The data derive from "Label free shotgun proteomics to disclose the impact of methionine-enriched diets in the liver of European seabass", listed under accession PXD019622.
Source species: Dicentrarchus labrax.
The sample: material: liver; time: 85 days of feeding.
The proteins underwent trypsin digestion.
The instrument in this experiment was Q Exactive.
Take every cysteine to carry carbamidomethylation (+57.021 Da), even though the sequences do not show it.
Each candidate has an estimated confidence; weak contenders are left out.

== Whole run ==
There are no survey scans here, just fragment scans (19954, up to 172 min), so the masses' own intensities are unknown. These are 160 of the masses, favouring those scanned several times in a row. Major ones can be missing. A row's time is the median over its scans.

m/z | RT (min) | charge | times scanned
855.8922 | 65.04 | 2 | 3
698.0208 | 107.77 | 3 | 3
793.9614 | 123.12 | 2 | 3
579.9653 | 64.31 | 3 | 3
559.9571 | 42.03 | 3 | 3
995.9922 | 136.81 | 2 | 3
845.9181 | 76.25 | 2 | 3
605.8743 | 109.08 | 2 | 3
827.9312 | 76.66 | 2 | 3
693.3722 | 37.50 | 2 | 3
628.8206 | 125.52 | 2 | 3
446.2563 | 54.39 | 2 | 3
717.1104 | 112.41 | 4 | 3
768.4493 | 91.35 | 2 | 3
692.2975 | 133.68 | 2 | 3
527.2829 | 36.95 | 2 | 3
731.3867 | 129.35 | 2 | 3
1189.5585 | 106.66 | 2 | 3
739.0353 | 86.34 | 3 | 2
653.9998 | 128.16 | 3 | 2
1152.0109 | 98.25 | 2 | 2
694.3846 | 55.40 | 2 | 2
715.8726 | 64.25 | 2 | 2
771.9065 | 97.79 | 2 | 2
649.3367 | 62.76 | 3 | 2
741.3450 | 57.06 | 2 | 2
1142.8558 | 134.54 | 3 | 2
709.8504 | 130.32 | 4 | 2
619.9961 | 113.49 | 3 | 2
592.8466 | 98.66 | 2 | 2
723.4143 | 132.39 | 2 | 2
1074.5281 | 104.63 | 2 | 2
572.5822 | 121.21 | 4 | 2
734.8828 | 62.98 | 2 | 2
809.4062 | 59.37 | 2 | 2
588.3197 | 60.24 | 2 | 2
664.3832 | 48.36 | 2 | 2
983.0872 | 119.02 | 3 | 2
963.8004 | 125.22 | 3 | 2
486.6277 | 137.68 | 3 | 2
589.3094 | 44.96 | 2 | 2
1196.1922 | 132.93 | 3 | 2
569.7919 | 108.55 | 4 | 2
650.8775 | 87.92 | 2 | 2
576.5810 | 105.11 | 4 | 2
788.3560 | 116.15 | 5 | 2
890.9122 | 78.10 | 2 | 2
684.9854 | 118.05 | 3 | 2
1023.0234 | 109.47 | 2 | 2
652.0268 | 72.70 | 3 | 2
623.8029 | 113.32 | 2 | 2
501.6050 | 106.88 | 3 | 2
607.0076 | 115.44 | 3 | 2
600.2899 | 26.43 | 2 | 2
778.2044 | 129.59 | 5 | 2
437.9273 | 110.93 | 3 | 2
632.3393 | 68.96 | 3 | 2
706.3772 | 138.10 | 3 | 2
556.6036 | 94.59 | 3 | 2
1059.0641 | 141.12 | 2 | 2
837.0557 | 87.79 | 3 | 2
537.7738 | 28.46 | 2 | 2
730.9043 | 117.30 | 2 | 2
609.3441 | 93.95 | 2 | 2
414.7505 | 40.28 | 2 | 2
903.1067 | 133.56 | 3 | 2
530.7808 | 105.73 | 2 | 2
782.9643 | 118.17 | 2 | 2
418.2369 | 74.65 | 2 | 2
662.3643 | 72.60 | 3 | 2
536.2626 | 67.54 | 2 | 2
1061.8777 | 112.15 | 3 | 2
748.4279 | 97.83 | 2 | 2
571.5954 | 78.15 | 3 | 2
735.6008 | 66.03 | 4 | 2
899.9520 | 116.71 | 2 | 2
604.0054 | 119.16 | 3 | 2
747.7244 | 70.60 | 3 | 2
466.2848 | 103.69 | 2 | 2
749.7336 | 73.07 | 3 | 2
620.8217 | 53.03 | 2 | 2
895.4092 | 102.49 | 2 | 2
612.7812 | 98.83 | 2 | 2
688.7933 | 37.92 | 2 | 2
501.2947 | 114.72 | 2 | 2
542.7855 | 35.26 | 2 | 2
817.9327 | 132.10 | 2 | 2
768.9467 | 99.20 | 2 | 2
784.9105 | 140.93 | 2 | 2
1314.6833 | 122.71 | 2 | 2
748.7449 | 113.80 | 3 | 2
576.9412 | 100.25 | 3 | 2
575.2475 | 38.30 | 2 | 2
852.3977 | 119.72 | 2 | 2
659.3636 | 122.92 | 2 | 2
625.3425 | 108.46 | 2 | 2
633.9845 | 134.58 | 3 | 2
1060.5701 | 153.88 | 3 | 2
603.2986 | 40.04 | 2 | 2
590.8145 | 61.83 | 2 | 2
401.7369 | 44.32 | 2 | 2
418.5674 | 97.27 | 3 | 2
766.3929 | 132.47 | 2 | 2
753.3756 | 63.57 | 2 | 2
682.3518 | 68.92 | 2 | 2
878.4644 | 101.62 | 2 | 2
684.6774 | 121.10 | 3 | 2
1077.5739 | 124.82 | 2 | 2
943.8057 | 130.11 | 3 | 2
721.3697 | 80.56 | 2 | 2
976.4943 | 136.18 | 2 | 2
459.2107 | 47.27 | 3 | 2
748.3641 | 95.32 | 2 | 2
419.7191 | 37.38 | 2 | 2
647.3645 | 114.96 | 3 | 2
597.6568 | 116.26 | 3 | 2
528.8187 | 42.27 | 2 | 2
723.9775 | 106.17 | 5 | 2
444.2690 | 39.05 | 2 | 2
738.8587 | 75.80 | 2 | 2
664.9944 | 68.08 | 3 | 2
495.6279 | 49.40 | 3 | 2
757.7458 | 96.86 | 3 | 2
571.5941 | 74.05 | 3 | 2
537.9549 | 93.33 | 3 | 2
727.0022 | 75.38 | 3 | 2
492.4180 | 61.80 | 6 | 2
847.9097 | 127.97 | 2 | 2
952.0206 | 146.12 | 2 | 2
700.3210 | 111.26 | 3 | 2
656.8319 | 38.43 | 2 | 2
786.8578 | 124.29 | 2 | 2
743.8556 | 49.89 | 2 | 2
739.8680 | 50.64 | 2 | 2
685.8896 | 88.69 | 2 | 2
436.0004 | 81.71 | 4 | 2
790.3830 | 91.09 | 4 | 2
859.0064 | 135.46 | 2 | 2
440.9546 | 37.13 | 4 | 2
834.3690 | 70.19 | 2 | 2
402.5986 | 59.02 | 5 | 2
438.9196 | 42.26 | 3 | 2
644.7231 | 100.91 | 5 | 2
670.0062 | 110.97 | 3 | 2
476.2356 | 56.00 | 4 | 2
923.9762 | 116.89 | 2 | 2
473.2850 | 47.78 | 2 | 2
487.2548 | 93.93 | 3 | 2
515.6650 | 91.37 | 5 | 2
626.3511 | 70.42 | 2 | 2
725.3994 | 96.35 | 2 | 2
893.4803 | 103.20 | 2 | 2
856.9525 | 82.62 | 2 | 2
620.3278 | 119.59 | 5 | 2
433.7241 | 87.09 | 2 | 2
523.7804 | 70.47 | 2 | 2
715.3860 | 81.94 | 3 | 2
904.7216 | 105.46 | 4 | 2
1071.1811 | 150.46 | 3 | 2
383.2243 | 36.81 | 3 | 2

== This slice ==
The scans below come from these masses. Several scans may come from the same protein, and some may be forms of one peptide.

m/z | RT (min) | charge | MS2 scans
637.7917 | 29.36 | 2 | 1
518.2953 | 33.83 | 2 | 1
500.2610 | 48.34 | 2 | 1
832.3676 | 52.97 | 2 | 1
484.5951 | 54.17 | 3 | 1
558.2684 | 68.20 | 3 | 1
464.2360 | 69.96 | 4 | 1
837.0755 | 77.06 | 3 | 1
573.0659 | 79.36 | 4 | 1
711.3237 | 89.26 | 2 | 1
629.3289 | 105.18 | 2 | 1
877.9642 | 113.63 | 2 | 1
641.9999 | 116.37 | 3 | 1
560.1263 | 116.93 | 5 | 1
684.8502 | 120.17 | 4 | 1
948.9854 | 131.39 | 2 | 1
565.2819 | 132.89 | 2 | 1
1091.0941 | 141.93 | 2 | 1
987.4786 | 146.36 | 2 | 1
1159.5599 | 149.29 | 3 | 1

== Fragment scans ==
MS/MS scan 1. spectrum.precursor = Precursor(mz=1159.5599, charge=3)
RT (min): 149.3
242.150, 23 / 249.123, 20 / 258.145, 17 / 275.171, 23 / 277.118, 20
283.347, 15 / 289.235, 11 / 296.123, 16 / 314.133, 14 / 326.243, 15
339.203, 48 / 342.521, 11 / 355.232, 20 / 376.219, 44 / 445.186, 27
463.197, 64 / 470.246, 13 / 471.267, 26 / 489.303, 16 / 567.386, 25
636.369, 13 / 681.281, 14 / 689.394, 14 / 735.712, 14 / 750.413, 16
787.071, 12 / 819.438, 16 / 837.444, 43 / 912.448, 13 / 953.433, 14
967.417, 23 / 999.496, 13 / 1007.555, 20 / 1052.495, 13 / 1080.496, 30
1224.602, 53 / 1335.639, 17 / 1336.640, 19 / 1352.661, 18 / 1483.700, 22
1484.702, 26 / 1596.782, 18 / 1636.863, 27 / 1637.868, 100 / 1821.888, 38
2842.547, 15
Fragment ions: y(2) +QK 275.171, y(3) +T 376.219, y(4) +L 489.303, y(5) +F 636.369, y(6) +N 750.413, y(7) +S 837.444, y(9) +GI 1007.555, y(11) +GC 1224.602, y(12) +Q 1352.661, y(13) +M 1483.700, y(14) +I 1596.782, y(16) +PQ 1821.888, b(2) +EF 277.118, b(3) +W 463.197, y(2)-NH3 258.145, y(7)-H2O 819.438, y(12)-NH3 1335.639, y(24)-NH3²⁺ 1336.640, b(3)-H2O 445.186, a(2) 249.123, int. QL 242.150, int. PDT-H2O 296.123, int. PDT 314.133, int. QLP 339.203, y(13) 13C 1484.702
Possible peptides:
1) EFWLPDTFGYSAQLPQIMQGCGISNFLTQK	90%
From: alpha-mannosidase (man2c1, A0A8C4I753)

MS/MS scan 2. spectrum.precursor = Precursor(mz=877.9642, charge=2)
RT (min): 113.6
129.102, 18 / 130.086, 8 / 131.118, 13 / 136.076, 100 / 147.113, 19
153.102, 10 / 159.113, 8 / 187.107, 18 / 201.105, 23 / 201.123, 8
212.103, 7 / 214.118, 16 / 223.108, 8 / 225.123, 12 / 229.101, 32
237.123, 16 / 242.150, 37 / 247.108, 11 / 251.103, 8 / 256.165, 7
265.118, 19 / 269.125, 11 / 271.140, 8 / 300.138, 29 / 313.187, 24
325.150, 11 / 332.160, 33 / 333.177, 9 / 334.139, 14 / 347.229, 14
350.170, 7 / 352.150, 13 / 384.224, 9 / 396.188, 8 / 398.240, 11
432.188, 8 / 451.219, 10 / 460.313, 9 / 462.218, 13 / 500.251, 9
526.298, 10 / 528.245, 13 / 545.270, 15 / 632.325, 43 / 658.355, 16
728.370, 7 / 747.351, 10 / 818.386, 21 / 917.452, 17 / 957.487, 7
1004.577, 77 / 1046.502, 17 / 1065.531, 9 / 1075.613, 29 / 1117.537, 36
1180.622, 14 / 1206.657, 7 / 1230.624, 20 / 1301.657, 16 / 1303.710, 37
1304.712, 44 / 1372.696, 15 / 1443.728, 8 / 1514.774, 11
Fragment ions: y(1) +K 147.113, y(3) +GE 333.177, y(4) +E 462.218, y(6) +GI 632.325, b(2) +LQ 242.150, b(3) +A 313.187, b(4) +A 384.224, b(6) +AA 526.298, b(13) 1180.622, y(1)-H2O 129.102, y(1)-NH3 130.086, b(2)-NH3 225.123
Possible peptides:
1) LQAAAALAEVANGIEGEK	90%
From: Host cell factor 1 (HCFC1A, E6ZFQ6)
Looks chimeric with: VSYTPMAPGNYLISIK, 2+, precursor 877.46. Ions: b(2) 187.107, y(3) 347.229, b(3) 350.170, b(4) 451.219, y(4) 460.313, y(9) 1004.577, y(10) 1075.613, y(11) 1206.657, y(12) 1303.710

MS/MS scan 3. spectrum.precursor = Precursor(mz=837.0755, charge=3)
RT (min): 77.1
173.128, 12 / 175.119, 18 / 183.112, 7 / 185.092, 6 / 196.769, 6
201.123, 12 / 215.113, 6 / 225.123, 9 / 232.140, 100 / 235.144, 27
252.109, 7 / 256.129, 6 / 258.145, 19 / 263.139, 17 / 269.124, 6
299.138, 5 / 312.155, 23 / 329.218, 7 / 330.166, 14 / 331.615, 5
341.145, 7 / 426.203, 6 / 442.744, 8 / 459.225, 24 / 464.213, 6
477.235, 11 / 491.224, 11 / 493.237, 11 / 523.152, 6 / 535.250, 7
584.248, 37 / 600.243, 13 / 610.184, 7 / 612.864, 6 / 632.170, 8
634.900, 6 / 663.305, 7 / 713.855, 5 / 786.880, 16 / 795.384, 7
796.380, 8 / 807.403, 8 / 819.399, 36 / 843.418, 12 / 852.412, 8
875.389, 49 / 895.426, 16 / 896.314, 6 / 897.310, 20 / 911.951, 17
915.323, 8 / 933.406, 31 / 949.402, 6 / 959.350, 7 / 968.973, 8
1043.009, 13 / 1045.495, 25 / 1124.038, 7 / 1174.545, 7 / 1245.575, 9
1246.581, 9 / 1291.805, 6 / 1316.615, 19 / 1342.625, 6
Fragment ions: y(1) +R 175.119, y(2) +G 232.140, y(14)²⁺ 786.880, y(15)²⁺ +I 843.418, y(16)²⁺ +H 911.951, y(17)²⁺ +N 968.973, y(19)²⁺ +YF 1124.038, b(2) +VY 263.139, b(3) +Y 426.203, y(2)-NH3 215.113, a(2) 235.144
Possible peptides:
1) VYYFNHITNASQWERPVGDGR	90%
From: Peptidyl-prolyl cis-trans isomerase (pin1, A0A8C4HFF3)

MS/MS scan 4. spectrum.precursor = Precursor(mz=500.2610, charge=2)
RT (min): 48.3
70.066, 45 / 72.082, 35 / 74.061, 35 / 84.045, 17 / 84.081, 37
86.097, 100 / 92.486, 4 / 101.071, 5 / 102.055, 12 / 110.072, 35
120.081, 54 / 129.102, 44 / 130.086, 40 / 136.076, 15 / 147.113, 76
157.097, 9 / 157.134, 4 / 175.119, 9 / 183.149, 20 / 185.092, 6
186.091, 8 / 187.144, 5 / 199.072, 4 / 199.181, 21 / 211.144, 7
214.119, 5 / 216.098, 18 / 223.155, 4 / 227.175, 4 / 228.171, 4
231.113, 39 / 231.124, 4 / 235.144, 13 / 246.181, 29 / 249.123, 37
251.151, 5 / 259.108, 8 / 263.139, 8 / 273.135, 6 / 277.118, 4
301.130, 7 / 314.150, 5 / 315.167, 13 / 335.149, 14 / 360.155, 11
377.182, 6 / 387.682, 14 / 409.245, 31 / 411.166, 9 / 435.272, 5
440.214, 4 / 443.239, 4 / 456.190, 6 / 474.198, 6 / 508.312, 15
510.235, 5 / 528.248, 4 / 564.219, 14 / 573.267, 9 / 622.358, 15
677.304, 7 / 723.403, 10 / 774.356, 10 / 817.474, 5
Fragment ions: y(1) +K 147.113, y(2) +V 246.181, y(3) +Y 409.245, y(4) +V 508.312, y(5) +N 622.358, y(6) +T 723.403, b(2) +EF 277.118, y(1)-H2O 129.102, y(1)-NH3 130.086, y(2)-H2O 228.171, b(2)-H2O 259.108, b(3)-H2O 360.155, b(4)-H2O 474.198, b(5)-H2O 573.267, a(1) 102.055, a(2) 249.123, int. TNV 315.167, int. NVY 377.182, Imm-V 72.082, Imm-T 74.061, Imm-E-H2O 84.045, Imm-K-NH3 84.081, Imm-F 120.081, Imm-Y 136.076
Possible peptides:
1) EFTNVYVK	99%
From: a variant or close relative of Polyadenylate-binding protein (LOC127366392, A0A8C4E863)

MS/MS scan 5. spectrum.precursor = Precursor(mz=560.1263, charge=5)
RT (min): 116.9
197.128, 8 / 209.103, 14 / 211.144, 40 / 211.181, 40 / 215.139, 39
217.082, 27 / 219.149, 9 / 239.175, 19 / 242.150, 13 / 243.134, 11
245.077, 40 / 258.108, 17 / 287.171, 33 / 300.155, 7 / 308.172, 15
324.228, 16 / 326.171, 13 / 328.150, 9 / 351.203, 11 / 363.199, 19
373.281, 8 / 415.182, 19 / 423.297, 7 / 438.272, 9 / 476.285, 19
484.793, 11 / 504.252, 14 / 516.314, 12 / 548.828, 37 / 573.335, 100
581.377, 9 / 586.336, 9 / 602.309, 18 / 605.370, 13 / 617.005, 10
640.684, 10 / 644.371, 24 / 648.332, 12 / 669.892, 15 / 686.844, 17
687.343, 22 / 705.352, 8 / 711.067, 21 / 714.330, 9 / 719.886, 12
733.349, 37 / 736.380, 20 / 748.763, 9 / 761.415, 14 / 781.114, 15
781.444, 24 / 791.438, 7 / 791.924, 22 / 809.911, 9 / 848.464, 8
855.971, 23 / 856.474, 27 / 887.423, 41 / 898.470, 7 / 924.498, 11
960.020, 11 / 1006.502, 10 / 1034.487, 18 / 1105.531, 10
Fragment ions: y(4) 516.314, y(9)²⁺ 548.828, y(10)²⁺ +I 605.370, y(11)²⁺ +E 669.892, y(13)²⁺ +ED 791.924, y(14)²⁺ +K 855.971, y(15)²⁺ +H 924.498, y(16)²⁺ +A 960.020, y(18)³⁺ +LV 711.067, y(19)³⁺ +L 748.763, y(20)³⁺ +P 781.114, b(2) +TL 215.139, b(2)-H2O 197.128, b(5)-H2O 438.272, int. LAG 242.150, int. VAH 308.172, int. LPL 324.228, int. PLLV 423.297, y(20)³⁺ 13C 781.444, y(14)²⁺ 13C 856.474
Possible peptides:
1) TLAGLPLLVAHKEDEIPVLRDELVR	99%
From: Eukaryotic translation initiation factor 5B (eif5b, A0A8C4DPE4)
Looks chimeric with: DELGIEGPIDAAFVCEDHHIAHLIK, 5+, precursor 560.68. Ions: b(2) 245.077, y(3) 373.281, b(4) 415.182, y(5) 581.377, b(7) 714.330

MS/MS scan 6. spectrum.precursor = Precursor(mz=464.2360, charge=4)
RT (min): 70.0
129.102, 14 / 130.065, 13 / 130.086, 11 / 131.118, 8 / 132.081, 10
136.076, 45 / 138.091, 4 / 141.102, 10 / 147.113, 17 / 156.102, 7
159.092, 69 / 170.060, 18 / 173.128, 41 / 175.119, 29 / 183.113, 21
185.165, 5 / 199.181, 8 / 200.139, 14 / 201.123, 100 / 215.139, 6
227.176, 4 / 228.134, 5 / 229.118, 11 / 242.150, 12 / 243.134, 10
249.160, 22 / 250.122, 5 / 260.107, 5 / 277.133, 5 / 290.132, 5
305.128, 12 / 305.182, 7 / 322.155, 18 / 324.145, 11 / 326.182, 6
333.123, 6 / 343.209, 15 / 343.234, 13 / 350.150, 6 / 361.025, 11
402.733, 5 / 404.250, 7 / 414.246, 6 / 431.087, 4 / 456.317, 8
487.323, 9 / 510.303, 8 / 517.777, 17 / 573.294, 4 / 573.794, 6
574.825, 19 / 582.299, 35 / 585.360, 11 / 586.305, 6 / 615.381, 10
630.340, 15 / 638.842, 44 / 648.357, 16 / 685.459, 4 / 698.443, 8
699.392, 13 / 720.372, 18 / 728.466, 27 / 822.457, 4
Fragment ions: y(1) +R 175.119, y(3) +PA 343.209, y(4) +A 414.246, y(6) +PH 648.357, y(7)²⁺ +R 402.733, y(9)²⁺ +TE 517.777, y(10)²⁺ +E 582.299, y(11)²⁺ +L 638.842, y(12)²⁺ +Y 720.372, b(2) +DL 229.118, y(3)-NH3 326.182, y(10)-H2O²⁺ 573.294, a(2) 201.123, int. LE-CO 215.139, int. LE 243.134, int. WY-CO 322.155, int. WY 350.150, Imm-Y 136.076, Imm-W 159.092, y(10)-H2O²⁺ 13C 573.794
Possible peptides:
1) DLWYLETERPHAPAR	99%
From: Host cell factor 1 (HCFC1A, E6ZFQ6)

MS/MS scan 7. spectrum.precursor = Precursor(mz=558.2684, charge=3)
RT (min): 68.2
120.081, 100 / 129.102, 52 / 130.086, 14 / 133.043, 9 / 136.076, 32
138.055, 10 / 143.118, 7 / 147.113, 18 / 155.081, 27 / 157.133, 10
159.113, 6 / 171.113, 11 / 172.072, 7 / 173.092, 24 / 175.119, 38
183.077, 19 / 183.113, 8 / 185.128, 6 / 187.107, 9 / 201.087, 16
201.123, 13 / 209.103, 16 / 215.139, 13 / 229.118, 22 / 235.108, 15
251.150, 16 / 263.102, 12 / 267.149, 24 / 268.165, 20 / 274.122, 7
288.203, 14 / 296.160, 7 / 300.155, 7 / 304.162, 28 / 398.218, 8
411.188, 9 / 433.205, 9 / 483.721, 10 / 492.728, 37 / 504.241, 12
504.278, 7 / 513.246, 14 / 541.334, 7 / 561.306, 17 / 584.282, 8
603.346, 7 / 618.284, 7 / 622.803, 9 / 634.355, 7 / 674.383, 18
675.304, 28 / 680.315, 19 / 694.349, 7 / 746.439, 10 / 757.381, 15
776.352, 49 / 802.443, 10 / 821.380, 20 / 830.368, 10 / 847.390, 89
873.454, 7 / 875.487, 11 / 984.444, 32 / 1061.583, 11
Fragment ions: y(1) +R 175.119, y(2) +E 304.162, y(3) +E 433.205, y(4) +A 504.241, y(5) +N 618.284, y(6) +G 675.304, y(7) +T 776.352, y(8) +A 847.390, y(9) +H 984.444, y(9)²⁺ 492.728, y(11)²⁺ +FL 622.803, y(12)²⁺ +D 680.315, b(2) +EA 201.087, y(8)-NH3 830.368, y(9)-H2O²⁺ 483.721, b(2)-H2O 183.077, b(3)-H2O 296.160, b(4)-H2O 411.188, a(2) 173.092, int. AI-CO 157.133, int. GN 172.072, int. AI 185.128, int. ID-CO 201.123, int. HA 209.103, int. ID 229.118, int. DF-CO 235.108, int. LH 251.150, int. DF 263.102, int. AID 300.155, int. FLH 398.218, int. DFLH 513.246, Imm-F 120.081
Possible peptides:
1) EAIDFLHATGNAEER	99%
From: Epidermal growth factor receptor kinase substrate 8-like protein 1 (eps8a, A0A8P4G399)

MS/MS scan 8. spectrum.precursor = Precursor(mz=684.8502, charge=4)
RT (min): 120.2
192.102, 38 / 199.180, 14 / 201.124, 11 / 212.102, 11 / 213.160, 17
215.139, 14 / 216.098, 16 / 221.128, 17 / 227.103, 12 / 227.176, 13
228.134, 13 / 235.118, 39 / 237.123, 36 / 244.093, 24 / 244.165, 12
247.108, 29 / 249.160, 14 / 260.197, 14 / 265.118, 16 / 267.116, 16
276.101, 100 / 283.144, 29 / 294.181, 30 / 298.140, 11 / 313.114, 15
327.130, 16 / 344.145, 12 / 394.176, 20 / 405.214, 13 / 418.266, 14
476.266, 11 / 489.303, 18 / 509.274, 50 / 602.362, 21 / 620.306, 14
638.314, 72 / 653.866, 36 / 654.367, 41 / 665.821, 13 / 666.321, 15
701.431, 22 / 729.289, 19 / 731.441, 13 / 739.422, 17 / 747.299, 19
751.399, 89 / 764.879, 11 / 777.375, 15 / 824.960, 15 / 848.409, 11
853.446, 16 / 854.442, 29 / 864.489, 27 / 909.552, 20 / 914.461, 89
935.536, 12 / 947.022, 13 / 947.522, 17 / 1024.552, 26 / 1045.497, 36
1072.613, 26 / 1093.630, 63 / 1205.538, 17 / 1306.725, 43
Fragment ions: y(2) +IK 260.197, y(4) +GT 418.266, y(5) +A 489.303, y(9) 909.552, y(10) +Y 1072.613, y(12) +PH 1306.725, y(12)²⁺ 653.866, y(16)²⁺ 824.960, y(18)²⁺ +PF 947.022, b(2) +YT 265.118, b(6) 747.299, y(4)-NH3²⁺ 201.124, b(2)-H2O 247.108, b(3)-H2O 394.176, b(6)-H2O 729.289, a(2) 237.123, y(12)²⁺ 13C 654.367, y(18)²⁺ 13C 947.522
Possible peptides:
1) YTFYDGPPFATGLPHYGHILAGTIK	90%
From: Isoleucine--tRNA ligase, cytoplasmic (iars1, A0A8C4EMX1)

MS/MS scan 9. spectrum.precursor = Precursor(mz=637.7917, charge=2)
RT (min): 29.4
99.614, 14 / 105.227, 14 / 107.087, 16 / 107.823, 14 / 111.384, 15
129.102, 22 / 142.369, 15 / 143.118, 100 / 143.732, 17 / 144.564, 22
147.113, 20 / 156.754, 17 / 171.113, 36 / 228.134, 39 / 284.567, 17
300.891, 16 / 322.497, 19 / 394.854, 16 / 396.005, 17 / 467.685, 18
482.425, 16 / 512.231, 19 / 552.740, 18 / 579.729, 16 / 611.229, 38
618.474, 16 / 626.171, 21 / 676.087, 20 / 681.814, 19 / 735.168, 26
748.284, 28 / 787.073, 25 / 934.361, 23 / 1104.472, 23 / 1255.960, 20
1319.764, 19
Fragment ions: y(1) +K 147.113, y(5) 611.229, y(6) +H 748.284, y(7) +W 934.361, y(7)²⁺ 467.685, y(9) +GI 1104.472, y(9)²⁺ 552.740, b(2) +AV 171.113, b(3) +G 228.134, y(1)-H2O 129.102, a(2) 143.118
Possible peptides:
1) AVGIWHCGSCK	99%
From: Zgc:171772 (A0A8C4IFM3)

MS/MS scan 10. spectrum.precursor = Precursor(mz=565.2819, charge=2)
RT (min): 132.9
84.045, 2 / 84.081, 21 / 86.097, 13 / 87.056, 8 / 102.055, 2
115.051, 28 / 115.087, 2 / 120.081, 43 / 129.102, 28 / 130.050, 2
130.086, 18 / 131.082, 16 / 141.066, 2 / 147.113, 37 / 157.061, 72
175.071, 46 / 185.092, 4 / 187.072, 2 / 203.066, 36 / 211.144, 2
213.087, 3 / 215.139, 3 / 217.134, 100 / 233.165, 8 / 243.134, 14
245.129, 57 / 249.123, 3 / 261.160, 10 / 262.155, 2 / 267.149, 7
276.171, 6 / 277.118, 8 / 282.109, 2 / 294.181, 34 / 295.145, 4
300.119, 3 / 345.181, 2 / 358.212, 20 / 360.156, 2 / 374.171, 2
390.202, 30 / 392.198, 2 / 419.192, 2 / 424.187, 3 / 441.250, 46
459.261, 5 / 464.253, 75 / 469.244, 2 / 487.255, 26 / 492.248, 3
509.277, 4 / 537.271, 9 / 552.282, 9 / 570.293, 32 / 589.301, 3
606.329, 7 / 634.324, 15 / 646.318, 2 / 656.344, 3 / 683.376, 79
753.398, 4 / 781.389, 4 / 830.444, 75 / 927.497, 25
Fragment ions: y(1) +K 147.113, y(2) +F 294.181, y(3) +F 441.250, y(4) +E 570.293, y(5) +L 683.376, y(6) +F 830.444, y(7) +P 927.497, y(7)²⁺ 464.253, b(2) +SD 203.066, b(3) +P 300.119, y(1)-H2O 129.102, y(1)-NH3 130.086, y(2)-H2O 276.171, y(4)-H2O 552.282, b(3)-H2O 282.109, a(2) 175.071, int. DP-CO 185.092, int. DP 213.087, int. LE-CO 215.139, int. PF-CO 217.134, int. FL-CO 233.165, int. LE 243.134, int. PF 245.129, int. EF-CO 249.123, int. FL 261.160, int. FF-CO 267.149, int. EF 277.118, int. FF 295.145, int. PFL 358.212, int. DPF 360.156, int. FLE 390.202, int. EFF 424.187, int. PFLE 487.255, int. FLEF 537.271, int. PFLEF 634.324, int. PFLEFF 781.389, Imm-E-H2O 84.045, Imm-K-NH3 84.081, Imm-L/I 86.097, Imm-E 102.055, Imm-F 120.081
Possible peptides:
1) SDPFLEFFK	99%
From: Cpne1 protein (CPNE1, E6ZGF6)

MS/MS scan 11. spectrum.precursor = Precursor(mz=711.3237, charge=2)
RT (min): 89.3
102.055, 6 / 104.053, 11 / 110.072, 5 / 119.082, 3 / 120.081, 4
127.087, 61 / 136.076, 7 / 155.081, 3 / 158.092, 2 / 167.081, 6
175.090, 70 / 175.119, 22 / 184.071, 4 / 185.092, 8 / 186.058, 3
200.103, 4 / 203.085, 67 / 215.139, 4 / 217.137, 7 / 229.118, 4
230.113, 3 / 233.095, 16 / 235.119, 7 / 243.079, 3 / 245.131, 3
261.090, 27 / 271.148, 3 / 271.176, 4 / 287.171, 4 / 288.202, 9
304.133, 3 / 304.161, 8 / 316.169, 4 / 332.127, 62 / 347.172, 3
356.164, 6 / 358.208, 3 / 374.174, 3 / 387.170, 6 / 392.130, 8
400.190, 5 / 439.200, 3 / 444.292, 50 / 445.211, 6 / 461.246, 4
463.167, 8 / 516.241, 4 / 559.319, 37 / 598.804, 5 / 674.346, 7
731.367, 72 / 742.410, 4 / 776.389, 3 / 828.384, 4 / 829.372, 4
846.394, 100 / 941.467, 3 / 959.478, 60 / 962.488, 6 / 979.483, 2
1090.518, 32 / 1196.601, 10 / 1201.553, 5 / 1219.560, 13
Fragment ions: y(1) +R 175.119, y(2) +L 288.202, y(4) +GV 444.292, y(5) +D 559.319, y(6) +D 674.346, y(7) +G 731.367, y(8) +D 846.394, y(9) +L 959.478, y(10) +M 1090.518, y(11) +E 1219.560, b(2) +AM 203.085, b(3) +E 332.127, b(4) +M 463.167, y(1)-NH3 158.092, y(2)-NH3 271.176, y(8)-H2O 828.384, y(8)-NH3 829.372, y(9)-H2O 941.467, y(11)-H2O 1201.553, a(2) 175.090, a(3) 304.133, int. ML-CO 217.137, int. LD 229.118, int. ME-CO 233.095, int. ME-H2O 243.079, int. ML 245.131, int. ME 261.090, int. EML-H2O 356.164, int. EML 374.174, int. MEM 392.130, Imm-E 102.055, Imm-M 104.053
Possible peptides:
1) AMEMLDGDDGVLR	99%
From: Cpne1 protein (CPNE1, E6ZGF6)

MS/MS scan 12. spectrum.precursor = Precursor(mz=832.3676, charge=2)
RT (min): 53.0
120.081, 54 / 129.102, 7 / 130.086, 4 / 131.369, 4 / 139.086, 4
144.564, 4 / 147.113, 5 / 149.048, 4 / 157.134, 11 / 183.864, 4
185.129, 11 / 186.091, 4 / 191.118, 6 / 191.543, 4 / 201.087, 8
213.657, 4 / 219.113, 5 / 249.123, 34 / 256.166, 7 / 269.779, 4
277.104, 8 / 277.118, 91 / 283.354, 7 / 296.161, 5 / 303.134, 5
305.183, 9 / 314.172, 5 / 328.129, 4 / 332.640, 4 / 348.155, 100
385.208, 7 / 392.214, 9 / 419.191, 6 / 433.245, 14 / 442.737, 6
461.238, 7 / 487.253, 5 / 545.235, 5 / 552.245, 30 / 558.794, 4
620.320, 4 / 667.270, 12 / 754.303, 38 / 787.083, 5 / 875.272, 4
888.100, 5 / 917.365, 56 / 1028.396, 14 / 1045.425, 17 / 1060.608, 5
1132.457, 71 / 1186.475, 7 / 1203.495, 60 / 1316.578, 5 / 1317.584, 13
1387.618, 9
Fragment ions: y(1) +K 147.113, y(3) +SA 305.183, y(4) +S 392.214, y(5) +C 552.245, y(6) +D 667.270, y(7) +S 754.303, y(8) +Y 917.365, y(9) +Q 1045.425, y(10) +S 1132.457, y(11) +A 1203.495, y(12) +L 1316.578, y(13) +A 1387.618, b(2) +FE 277.118, b(3) +A 348.155, b(4) +L 461.238, y(1)-H2O 129.102, y(1)-NH3 130.086, y(9)-NH3 1028.396, y(11)-NH3 1186.475, a(2) 249.123, a(4) 433.245, int. AL-CO 157.134, int. AL 185.129, int. EA 201.087, int. ALA 256.166, int. EAL-H2O 296.161, int. EAL 314.172, int. EALA 385.208, Imm-F 120.081
Possible peptides:
1) FEALASQYSDCSSAK	99%
From: Peptidyl-prolyl cis-trans isomerase (pin1, A0A8C4HFF3)

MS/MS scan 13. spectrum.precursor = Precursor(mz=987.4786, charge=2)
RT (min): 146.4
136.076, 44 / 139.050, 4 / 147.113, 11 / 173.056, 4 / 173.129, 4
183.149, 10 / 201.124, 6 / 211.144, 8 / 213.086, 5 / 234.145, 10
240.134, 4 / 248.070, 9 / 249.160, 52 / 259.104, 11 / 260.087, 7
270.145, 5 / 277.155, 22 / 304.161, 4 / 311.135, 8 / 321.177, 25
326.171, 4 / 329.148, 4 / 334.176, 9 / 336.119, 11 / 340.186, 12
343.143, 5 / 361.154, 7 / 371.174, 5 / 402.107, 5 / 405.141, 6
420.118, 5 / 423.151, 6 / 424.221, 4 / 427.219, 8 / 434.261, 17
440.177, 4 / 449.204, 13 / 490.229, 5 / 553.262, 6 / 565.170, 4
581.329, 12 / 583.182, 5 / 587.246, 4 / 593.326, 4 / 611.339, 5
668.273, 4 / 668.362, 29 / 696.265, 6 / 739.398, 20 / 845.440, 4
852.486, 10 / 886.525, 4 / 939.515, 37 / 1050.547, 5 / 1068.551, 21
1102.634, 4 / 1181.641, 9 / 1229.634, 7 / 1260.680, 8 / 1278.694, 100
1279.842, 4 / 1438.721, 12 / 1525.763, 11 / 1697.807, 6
Fragment ions: y(1) +K 147.113, y(2) +S 234.145, y(3) +S 321.177, y(4) +L 434.261, y(5) +F 581.329, y(6) +S 668.362, y(7) +A 739.398, y(8) +L 852.486, y(9) +S 939.515, y(10) +E 1068.551, y(11) +L 1181.641, y(12) +P 1278.694, y(13) +C 1438.721, y(14) +S 1525.763, y(16) +GD 1697.807, b(2) +LY 277.155, b(3) +G 334.176, b(4) +D 449.204, b(6) +SC 696.265, y(10)-H2O 1050.547, y(12)-H2O 1260.680, a(2) 249.160, a(6) 668.273, int. GD 173.056, int. SL-CO 173.129, int. PL-CO 183.149, int. SL 201.124, int. PL 211.144, int. SC 248.070, int. GDS 260.087, int. YGD 336.119, int. PLE 340.186, int. CPL 371.174, int. GDSC 420.118, int. YGDS 423.151, int. PLES 427.219, int. PLESLA 611.339, Imm-Y 136.076
Possible peptides:
1) LYGDSCPLESLASFLSSK	99%
From: alpha-mannosidase (man2c1, A0A8C4I753)

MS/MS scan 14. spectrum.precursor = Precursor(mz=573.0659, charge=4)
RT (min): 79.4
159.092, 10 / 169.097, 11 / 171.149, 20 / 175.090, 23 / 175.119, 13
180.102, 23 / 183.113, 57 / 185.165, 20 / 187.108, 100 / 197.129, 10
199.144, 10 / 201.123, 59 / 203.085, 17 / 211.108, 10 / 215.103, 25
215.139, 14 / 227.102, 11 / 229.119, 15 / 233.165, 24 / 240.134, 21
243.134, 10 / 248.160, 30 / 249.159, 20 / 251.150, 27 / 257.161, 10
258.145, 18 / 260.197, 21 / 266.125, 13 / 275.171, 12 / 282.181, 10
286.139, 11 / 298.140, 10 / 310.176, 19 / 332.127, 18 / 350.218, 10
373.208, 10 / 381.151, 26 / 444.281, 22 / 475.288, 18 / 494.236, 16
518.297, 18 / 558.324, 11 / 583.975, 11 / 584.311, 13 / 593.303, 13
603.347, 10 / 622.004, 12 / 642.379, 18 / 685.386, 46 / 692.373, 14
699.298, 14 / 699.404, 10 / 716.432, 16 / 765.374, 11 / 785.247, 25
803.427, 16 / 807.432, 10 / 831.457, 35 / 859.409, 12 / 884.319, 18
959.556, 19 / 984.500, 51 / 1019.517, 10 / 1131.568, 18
Fragment ions: y(2) +QK 275.171, y(4) +SL 475.288, y(5) +Q 603.347, y(6) +I 716.432, y(7) +D 831.457, y(8) +K 959.556, y(12)²⁺ 685.386, y(15)³⁺ +HQD 583.975, b(2) +EV 229.119, y(2)-H2O 257.161, y(2)-NH3 258.145, y(6)-NH3 699.404, b(2)-H2O 211.108, b(3)-H2O 310.176, a(2) 201.123, int. PEA 298.140, int. VIH 350.218, int. HQD 381.151, int. IHQD 494.236, y(15)³⁺ 13C 584.311
Possible peptides:
1) EVVVIHQDPEALKDIQSLQK	90%
From: Isoleucine--tRNA ligase, cytoplasmic (iars1, A0A8C4EMX1)

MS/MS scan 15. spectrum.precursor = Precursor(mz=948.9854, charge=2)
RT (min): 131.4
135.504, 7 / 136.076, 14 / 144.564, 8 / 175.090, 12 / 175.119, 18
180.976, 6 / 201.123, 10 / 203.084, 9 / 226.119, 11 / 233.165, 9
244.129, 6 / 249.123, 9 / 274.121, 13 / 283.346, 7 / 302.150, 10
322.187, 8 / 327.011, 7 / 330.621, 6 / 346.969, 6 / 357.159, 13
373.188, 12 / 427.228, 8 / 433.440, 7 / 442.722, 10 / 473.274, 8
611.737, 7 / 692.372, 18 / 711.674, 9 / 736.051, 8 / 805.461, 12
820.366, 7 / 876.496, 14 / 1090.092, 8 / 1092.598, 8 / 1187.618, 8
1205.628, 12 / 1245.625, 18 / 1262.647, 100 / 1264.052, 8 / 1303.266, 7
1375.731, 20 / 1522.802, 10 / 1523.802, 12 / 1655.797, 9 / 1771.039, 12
Fragment ions: y(1) +R 175.119, y(2) +F 322.187, y(5) +QEI 692.372, y(6) +I 805.461, y(7) +A 876.496, y(10) +NNT 1205.628, y(11) +G 1262.647, y(12) +I 1375.731, y(13) +F 1522.802, b(2) +MA 203.084, b(3) +A 274.121, y(10)-H2O 1187.618, y(11)-NH3 1245.625, b(4)-H2O 357.159, a(2) 175.090, int. AAT-H2O 226.119, int. AAT 244.129, int. TF 249.123, y(13) 13C 1523.802
Possible peptides:
1) MAATFIGNNTAIQEIFR	99%
From: Tubulin beta chain (TUB, E6ZF69)

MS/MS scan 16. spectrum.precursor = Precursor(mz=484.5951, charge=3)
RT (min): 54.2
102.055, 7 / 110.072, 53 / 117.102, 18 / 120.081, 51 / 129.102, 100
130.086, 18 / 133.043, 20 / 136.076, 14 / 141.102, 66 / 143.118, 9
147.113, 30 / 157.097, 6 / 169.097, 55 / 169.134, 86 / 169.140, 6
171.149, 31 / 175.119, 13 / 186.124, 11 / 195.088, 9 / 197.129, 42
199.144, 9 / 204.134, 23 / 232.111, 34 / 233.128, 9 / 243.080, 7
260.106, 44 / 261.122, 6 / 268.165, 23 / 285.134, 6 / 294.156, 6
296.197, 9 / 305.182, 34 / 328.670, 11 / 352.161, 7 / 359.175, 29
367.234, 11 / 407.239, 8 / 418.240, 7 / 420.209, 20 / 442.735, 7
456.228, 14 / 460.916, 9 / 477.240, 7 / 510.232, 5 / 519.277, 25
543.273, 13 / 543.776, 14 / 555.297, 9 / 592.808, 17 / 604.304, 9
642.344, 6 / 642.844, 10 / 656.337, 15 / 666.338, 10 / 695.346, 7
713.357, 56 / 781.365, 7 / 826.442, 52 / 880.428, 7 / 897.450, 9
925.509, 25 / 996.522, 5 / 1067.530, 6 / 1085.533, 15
Fragment ions: y(1) +K 147.113, y(2) +G 204.134, y(3) +T 305.182, y(4) +D 420.209, y(5) +V 519.277, y(6) +H 656.337, y(6)²⁺ 328.670, y(7) +G 713.357, y(8) +L 826.442, y(9) +V 925.509, y(10) +C 1085.533, y(10)²⁺ 543.273, y(11)²⁺ +V 592.808, y(12)²⁺ +V 642.344, y(13)³⁺ +P 460.916, b(2) +AP 169.097, b(3) +V 268.165, b(4) +V 367.234, y(1)-H2O 129.102, y(1)-NH3 130.086, y(2)-H2O 186.124, y(7)-H2O 695.346, y(10)-H2O 1067.530, a(2) 141.102, int. PV-CO 169.134, int. VV-CO 171.149, int. GH 195.088, int. PV 197.129, int. VV 199.144, int. VC-CO 232.111, int. VC 260.106, int. GHV 294.156, int. PVV 296.197, int. HVD 352.161, int. VVC 359.175, int. VLGH 407.239, int. PVVC 456.228, int. PVVCV 555.297, Imm-H 110.072, Imm-C(cam) 133.043, y(10)²⁺ 13C 543.776, y(12)²⁺ 13C 642.844
Possible peptides:
1) APVVCVLGHVDTGK	99%
From: Eukaryotic translation initiation factor 5B (eif5b, A0A8C4DPE4)

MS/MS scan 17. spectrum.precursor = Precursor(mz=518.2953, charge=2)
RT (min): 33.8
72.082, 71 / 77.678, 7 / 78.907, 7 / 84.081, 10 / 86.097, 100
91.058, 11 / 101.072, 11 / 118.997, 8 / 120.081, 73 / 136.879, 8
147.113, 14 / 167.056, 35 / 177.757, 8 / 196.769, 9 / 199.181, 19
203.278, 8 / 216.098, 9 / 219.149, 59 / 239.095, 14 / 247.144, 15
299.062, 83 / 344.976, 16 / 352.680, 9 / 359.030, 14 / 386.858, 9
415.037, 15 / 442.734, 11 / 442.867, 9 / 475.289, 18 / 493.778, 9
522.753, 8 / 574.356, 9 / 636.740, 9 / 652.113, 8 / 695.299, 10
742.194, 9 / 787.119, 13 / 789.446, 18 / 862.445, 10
Fragment ions: y(1) +K 147.113, y(4) +TVQ 475.289, y(5) +V 574.356, y(7) +SQ 789.446, b(2) +VF 247.144, a(2) 219.149, Imm-V 72.082, Imm-K-NH3 84.081, Imm-Q 101.072, Imm-F 120.081
Possible peptides:
1) VFSQVTVQK	98%
From: Epidermal growth factor receptor kinase substrate 8-like protein 1 (eps8a, A0A8P4G399)

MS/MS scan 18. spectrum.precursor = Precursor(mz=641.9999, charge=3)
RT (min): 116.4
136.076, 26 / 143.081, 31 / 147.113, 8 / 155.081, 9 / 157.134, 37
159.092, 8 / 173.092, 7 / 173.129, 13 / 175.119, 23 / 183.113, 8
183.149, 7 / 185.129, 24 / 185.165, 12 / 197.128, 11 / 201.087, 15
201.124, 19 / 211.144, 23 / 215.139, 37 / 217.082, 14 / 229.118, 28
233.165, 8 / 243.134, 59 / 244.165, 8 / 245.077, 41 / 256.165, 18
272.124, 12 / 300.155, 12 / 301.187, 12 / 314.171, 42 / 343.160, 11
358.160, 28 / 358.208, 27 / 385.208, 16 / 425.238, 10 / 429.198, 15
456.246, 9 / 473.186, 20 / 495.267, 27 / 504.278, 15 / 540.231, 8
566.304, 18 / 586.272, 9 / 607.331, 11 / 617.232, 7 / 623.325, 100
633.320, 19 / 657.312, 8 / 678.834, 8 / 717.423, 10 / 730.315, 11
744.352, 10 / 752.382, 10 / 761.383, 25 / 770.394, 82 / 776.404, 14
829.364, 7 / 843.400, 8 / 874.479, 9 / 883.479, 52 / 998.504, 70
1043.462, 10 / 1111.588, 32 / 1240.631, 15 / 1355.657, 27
Fragment ions: y(1) +K 147.113, y(2) +P 244.165, y(3) +G 301.187, y(4) +G 358.208, y(5) +H 495.267, y(6) +A 566.304, y(7) +G 623.325, y(8) +F 770.394, y(9) +L 883.479, y(10) +D 998.504, y(11) +L 1111.588, y(12) +E 1240.631, y(13) +D 1355.657, b(2) +AA 143.081, b(3) +L 256.165, b(4) +E 385.208, b(5) +A 456.246, y(15)-H2O²⁺ 761.383, int. GP 155.081, int. AL-CO 157.134, int. EA-CO 173.092, int. AL 185.129, int. EA 201.087, int. ID-CO 201.124, int. LE-CO 215.139, int. DE-CO 217.082, int. ID 229.118, int. LE 243.134, int. DE 245.077, int. AID 300.155, int. ALE 314.171, int. IDE 358.160, int. EAID 429.198, int. DELD 473.186
Possible peptides:
1) AALEAIDELDLFGAHGGPK	99%
From: Phosphorylase b kinase regulatory subunit (phka2, A0A8C4I745)

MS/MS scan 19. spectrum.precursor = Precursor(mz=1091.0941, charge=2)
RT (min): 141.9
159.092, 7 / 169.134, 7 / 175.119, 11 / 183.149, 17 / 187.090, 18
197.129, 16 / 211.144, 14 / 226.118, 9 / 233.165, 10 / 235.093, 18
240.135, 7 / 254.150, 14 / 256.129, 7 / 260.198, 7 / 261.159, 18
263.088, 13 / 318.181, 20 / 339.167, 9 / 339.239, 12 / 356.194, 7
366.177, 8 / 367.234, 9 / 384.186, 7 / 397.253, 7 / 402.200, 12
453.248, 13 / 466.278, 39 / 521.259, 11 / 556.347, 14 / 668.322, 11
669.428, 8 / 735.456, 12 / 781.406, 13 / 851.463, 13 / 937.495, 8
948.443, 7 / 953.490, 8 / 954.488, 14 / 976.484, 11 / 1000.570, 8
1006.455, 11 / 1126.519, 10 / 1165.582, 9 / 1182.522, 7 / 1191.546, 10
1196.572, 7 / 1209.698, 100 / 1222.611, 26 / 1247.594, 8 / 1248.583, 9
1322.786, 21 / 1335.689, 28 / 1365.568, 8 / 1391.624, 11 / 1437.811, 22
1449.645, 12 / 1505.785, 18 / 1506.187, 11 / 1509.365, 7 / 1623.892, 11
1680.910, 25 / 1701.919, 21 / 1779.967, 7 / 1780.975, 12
Fragment ions: y(1) +R 175.119, y(4) +PPP 466.278, y(7) +GVL 735.456, y(11) 1209.698, y(12) +I 1322.786, y(13) +D 1437.811, y(14) +W 1623.892, y(15) +G 1680.910, y(16) +V 1779.967, b(5) 402.200, b(5)-H2O 384.186, int. GVLP 367.234, Imm-W 159.092, y(16) 13C 1780.975
Possible peptides:
1) AGSSVVGWDIPITYGVLPPPR	90%
From: Host cell factor 1 (HCFC1A, E6ZFQ6)

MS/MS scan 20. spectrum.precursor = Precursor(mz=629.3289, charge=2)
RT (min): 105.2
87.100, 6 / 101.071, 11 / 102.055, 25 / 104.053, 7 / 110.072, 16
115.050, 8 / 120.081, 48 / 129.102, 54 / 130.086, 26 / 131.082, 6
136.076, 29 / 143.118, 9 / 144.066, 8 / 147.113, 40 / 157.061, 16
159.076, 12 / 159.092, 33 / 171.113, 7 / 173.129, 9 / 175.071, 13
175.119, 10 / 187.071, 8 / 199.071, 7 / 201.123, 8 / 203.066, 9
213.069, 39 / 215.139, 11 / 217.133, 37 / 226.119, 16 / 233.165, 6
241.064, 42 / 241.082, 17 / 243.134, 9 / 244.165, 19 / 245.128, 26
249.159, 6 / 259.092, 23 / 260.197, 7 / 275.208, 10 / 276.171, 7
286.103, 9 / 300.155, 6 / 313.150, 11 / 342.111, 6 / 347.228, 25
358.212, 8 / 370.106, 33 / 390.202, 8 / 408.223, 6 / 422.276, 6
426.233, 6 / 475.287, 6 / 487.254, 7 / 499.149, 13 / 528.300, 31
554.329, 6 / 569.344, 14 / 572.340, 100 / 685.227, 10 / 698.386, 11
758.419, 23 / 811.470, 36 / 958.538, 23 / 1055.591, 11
Relative to scan 10, the neutral mass is about 128.09 Da heavier. Shared peaks include scan 10's b(2) and y(1). Shifted by that mass: that scan's y(2) to 422.276 (y(3) here), y(3) to 569.344 (y(4) here), y(4) to 698.386 (y(5) here), y(5) to 811.470 (y(6) here), y(6) to 958.538 (y(7) here).
Fragment ions: y(1) +K 147.113, y(2) +K 275.208, y(3) +F 422.276, y(4) +F 569.344, y(5) +E 698.386, y(6) +L 811.470, y(7) +F 958.538, y(8) +P 1055.591, y(8)²⁺ 528.300, b(2) +SD 203.066, y(1)-H2O 129.102, y(1)-NH3 130.086, a(2) 175.071, int. PFL 358.212, int. FLE 390.202, int. PFLE 487.254, Imm-E 102.055, Imm-F 120.081
Possible peptides:
1) SDPFLEFFKK	99%
From: Cpne1 protein (CPNE1, E6ZGF6)

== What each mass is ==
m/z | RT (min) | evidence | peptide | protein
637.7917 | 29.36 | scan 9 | AVGIWHCGSCK | Zgc:171772 (A0A8C4IFM3)
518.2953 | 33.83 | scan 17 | VFSQVTVQK | eps8a
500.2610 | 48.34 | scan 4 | EFTNVYVK | a variant or close relative of Polyadenylate-binding protein (A0A8C4E863)
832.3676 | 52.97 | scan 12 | FEALASQYSDCSSAK | pin1
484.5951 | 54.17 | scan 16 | APVVCVLGHVDTGK | eif5b
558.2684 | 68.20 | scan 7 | EAIDFLHATGNAEER | eps8a
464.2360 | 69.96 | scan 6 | DLWYLETERPHAPAR | HCFC1A
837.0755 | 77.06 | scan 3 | VYYFNHITNASQWERPVGDGR | pin1
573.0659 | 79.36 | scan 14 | EVVVIHQDPEALKDIQSLQK | iars1
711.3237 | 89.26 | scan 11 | AMEMLDGDDGVLR | CPNE1
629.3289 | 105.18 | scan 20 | SDPFLEFFKK | CPNE1
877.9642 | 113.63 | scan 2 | LQAAAALAEVANGIEGEK | HCFC1A
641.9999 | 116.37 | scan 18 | AALEAIDELDLFGAHGGPK | phka2
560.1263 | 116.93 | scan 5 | TLAGLPLLVAHKEDEIPVLRDELVR | eif5b
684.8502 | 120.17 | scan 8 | YTFYDGPPFATGLPHYGHILAGTIK | iars1
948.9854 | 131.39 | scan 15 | MAATFIGNNTAIQEIFR | TUB
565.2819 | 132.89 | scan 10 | SDPFLEFFK | CPNE1
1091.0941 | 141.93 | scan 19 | AGSSVVGWDIPITYGVLPPPR | HCFC1A
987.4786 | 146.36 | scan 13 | LYGDSCPLESLASFLSSK | man2c1
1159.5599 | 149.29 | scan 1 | EFWLPDTFGYSAQLPQIMQGCGISNFLTQK | man2c1

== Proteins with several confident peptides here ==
- Scans 1 and 13: 2 peptides of alpha-mannosidase (man2c1, A0A8C4I753). These scans cover residues 49-66 and 381-410 of its 1036 residues.
- Scans 2, 6 and 19: 3 peptides of Host cell factor 1 (HCFC1A, E6ZFQ6). These scans cover residues 181-201, 356-370 and 1468-1485 of its 1724 residues.
- Scans 3 and 12: 2 peptides of Peptidyl-prolyl cis-trans isomerase (pin1, A0A8C4HFF3). These scans cover residues 22-42 and 96-110 of its 156 residues.
- Scans 5 and 16: 2 peptides of Eukaryotic translation initiation factor 5B (eif5b, A0A8C4DPE4). These scans cover residues 613-626 and 923-947 of its 1202 residues.
- Scans 7 and 17: 2 peptides of Epidermal growth factor receptor kinase substrate 8-like protein 1 (eps8a, A0A8P4G399). These scans cover residues 384-398 and 787-795 of its 835 residues.
- Scans 8 and 14: 2 peptides of Isoleucine--tRNA ligase, cytoplasmic (iars1, A0A8C4EMX1). These scans cover residues 41-65 and 850-869 of its 1270 residues.
- Scans 10, 11 and 20: 3 peptides of Cpne1 protein (CPNE1, E6ZGF6). These scans cover residues 30-39 and 335-347 of its 407 residues.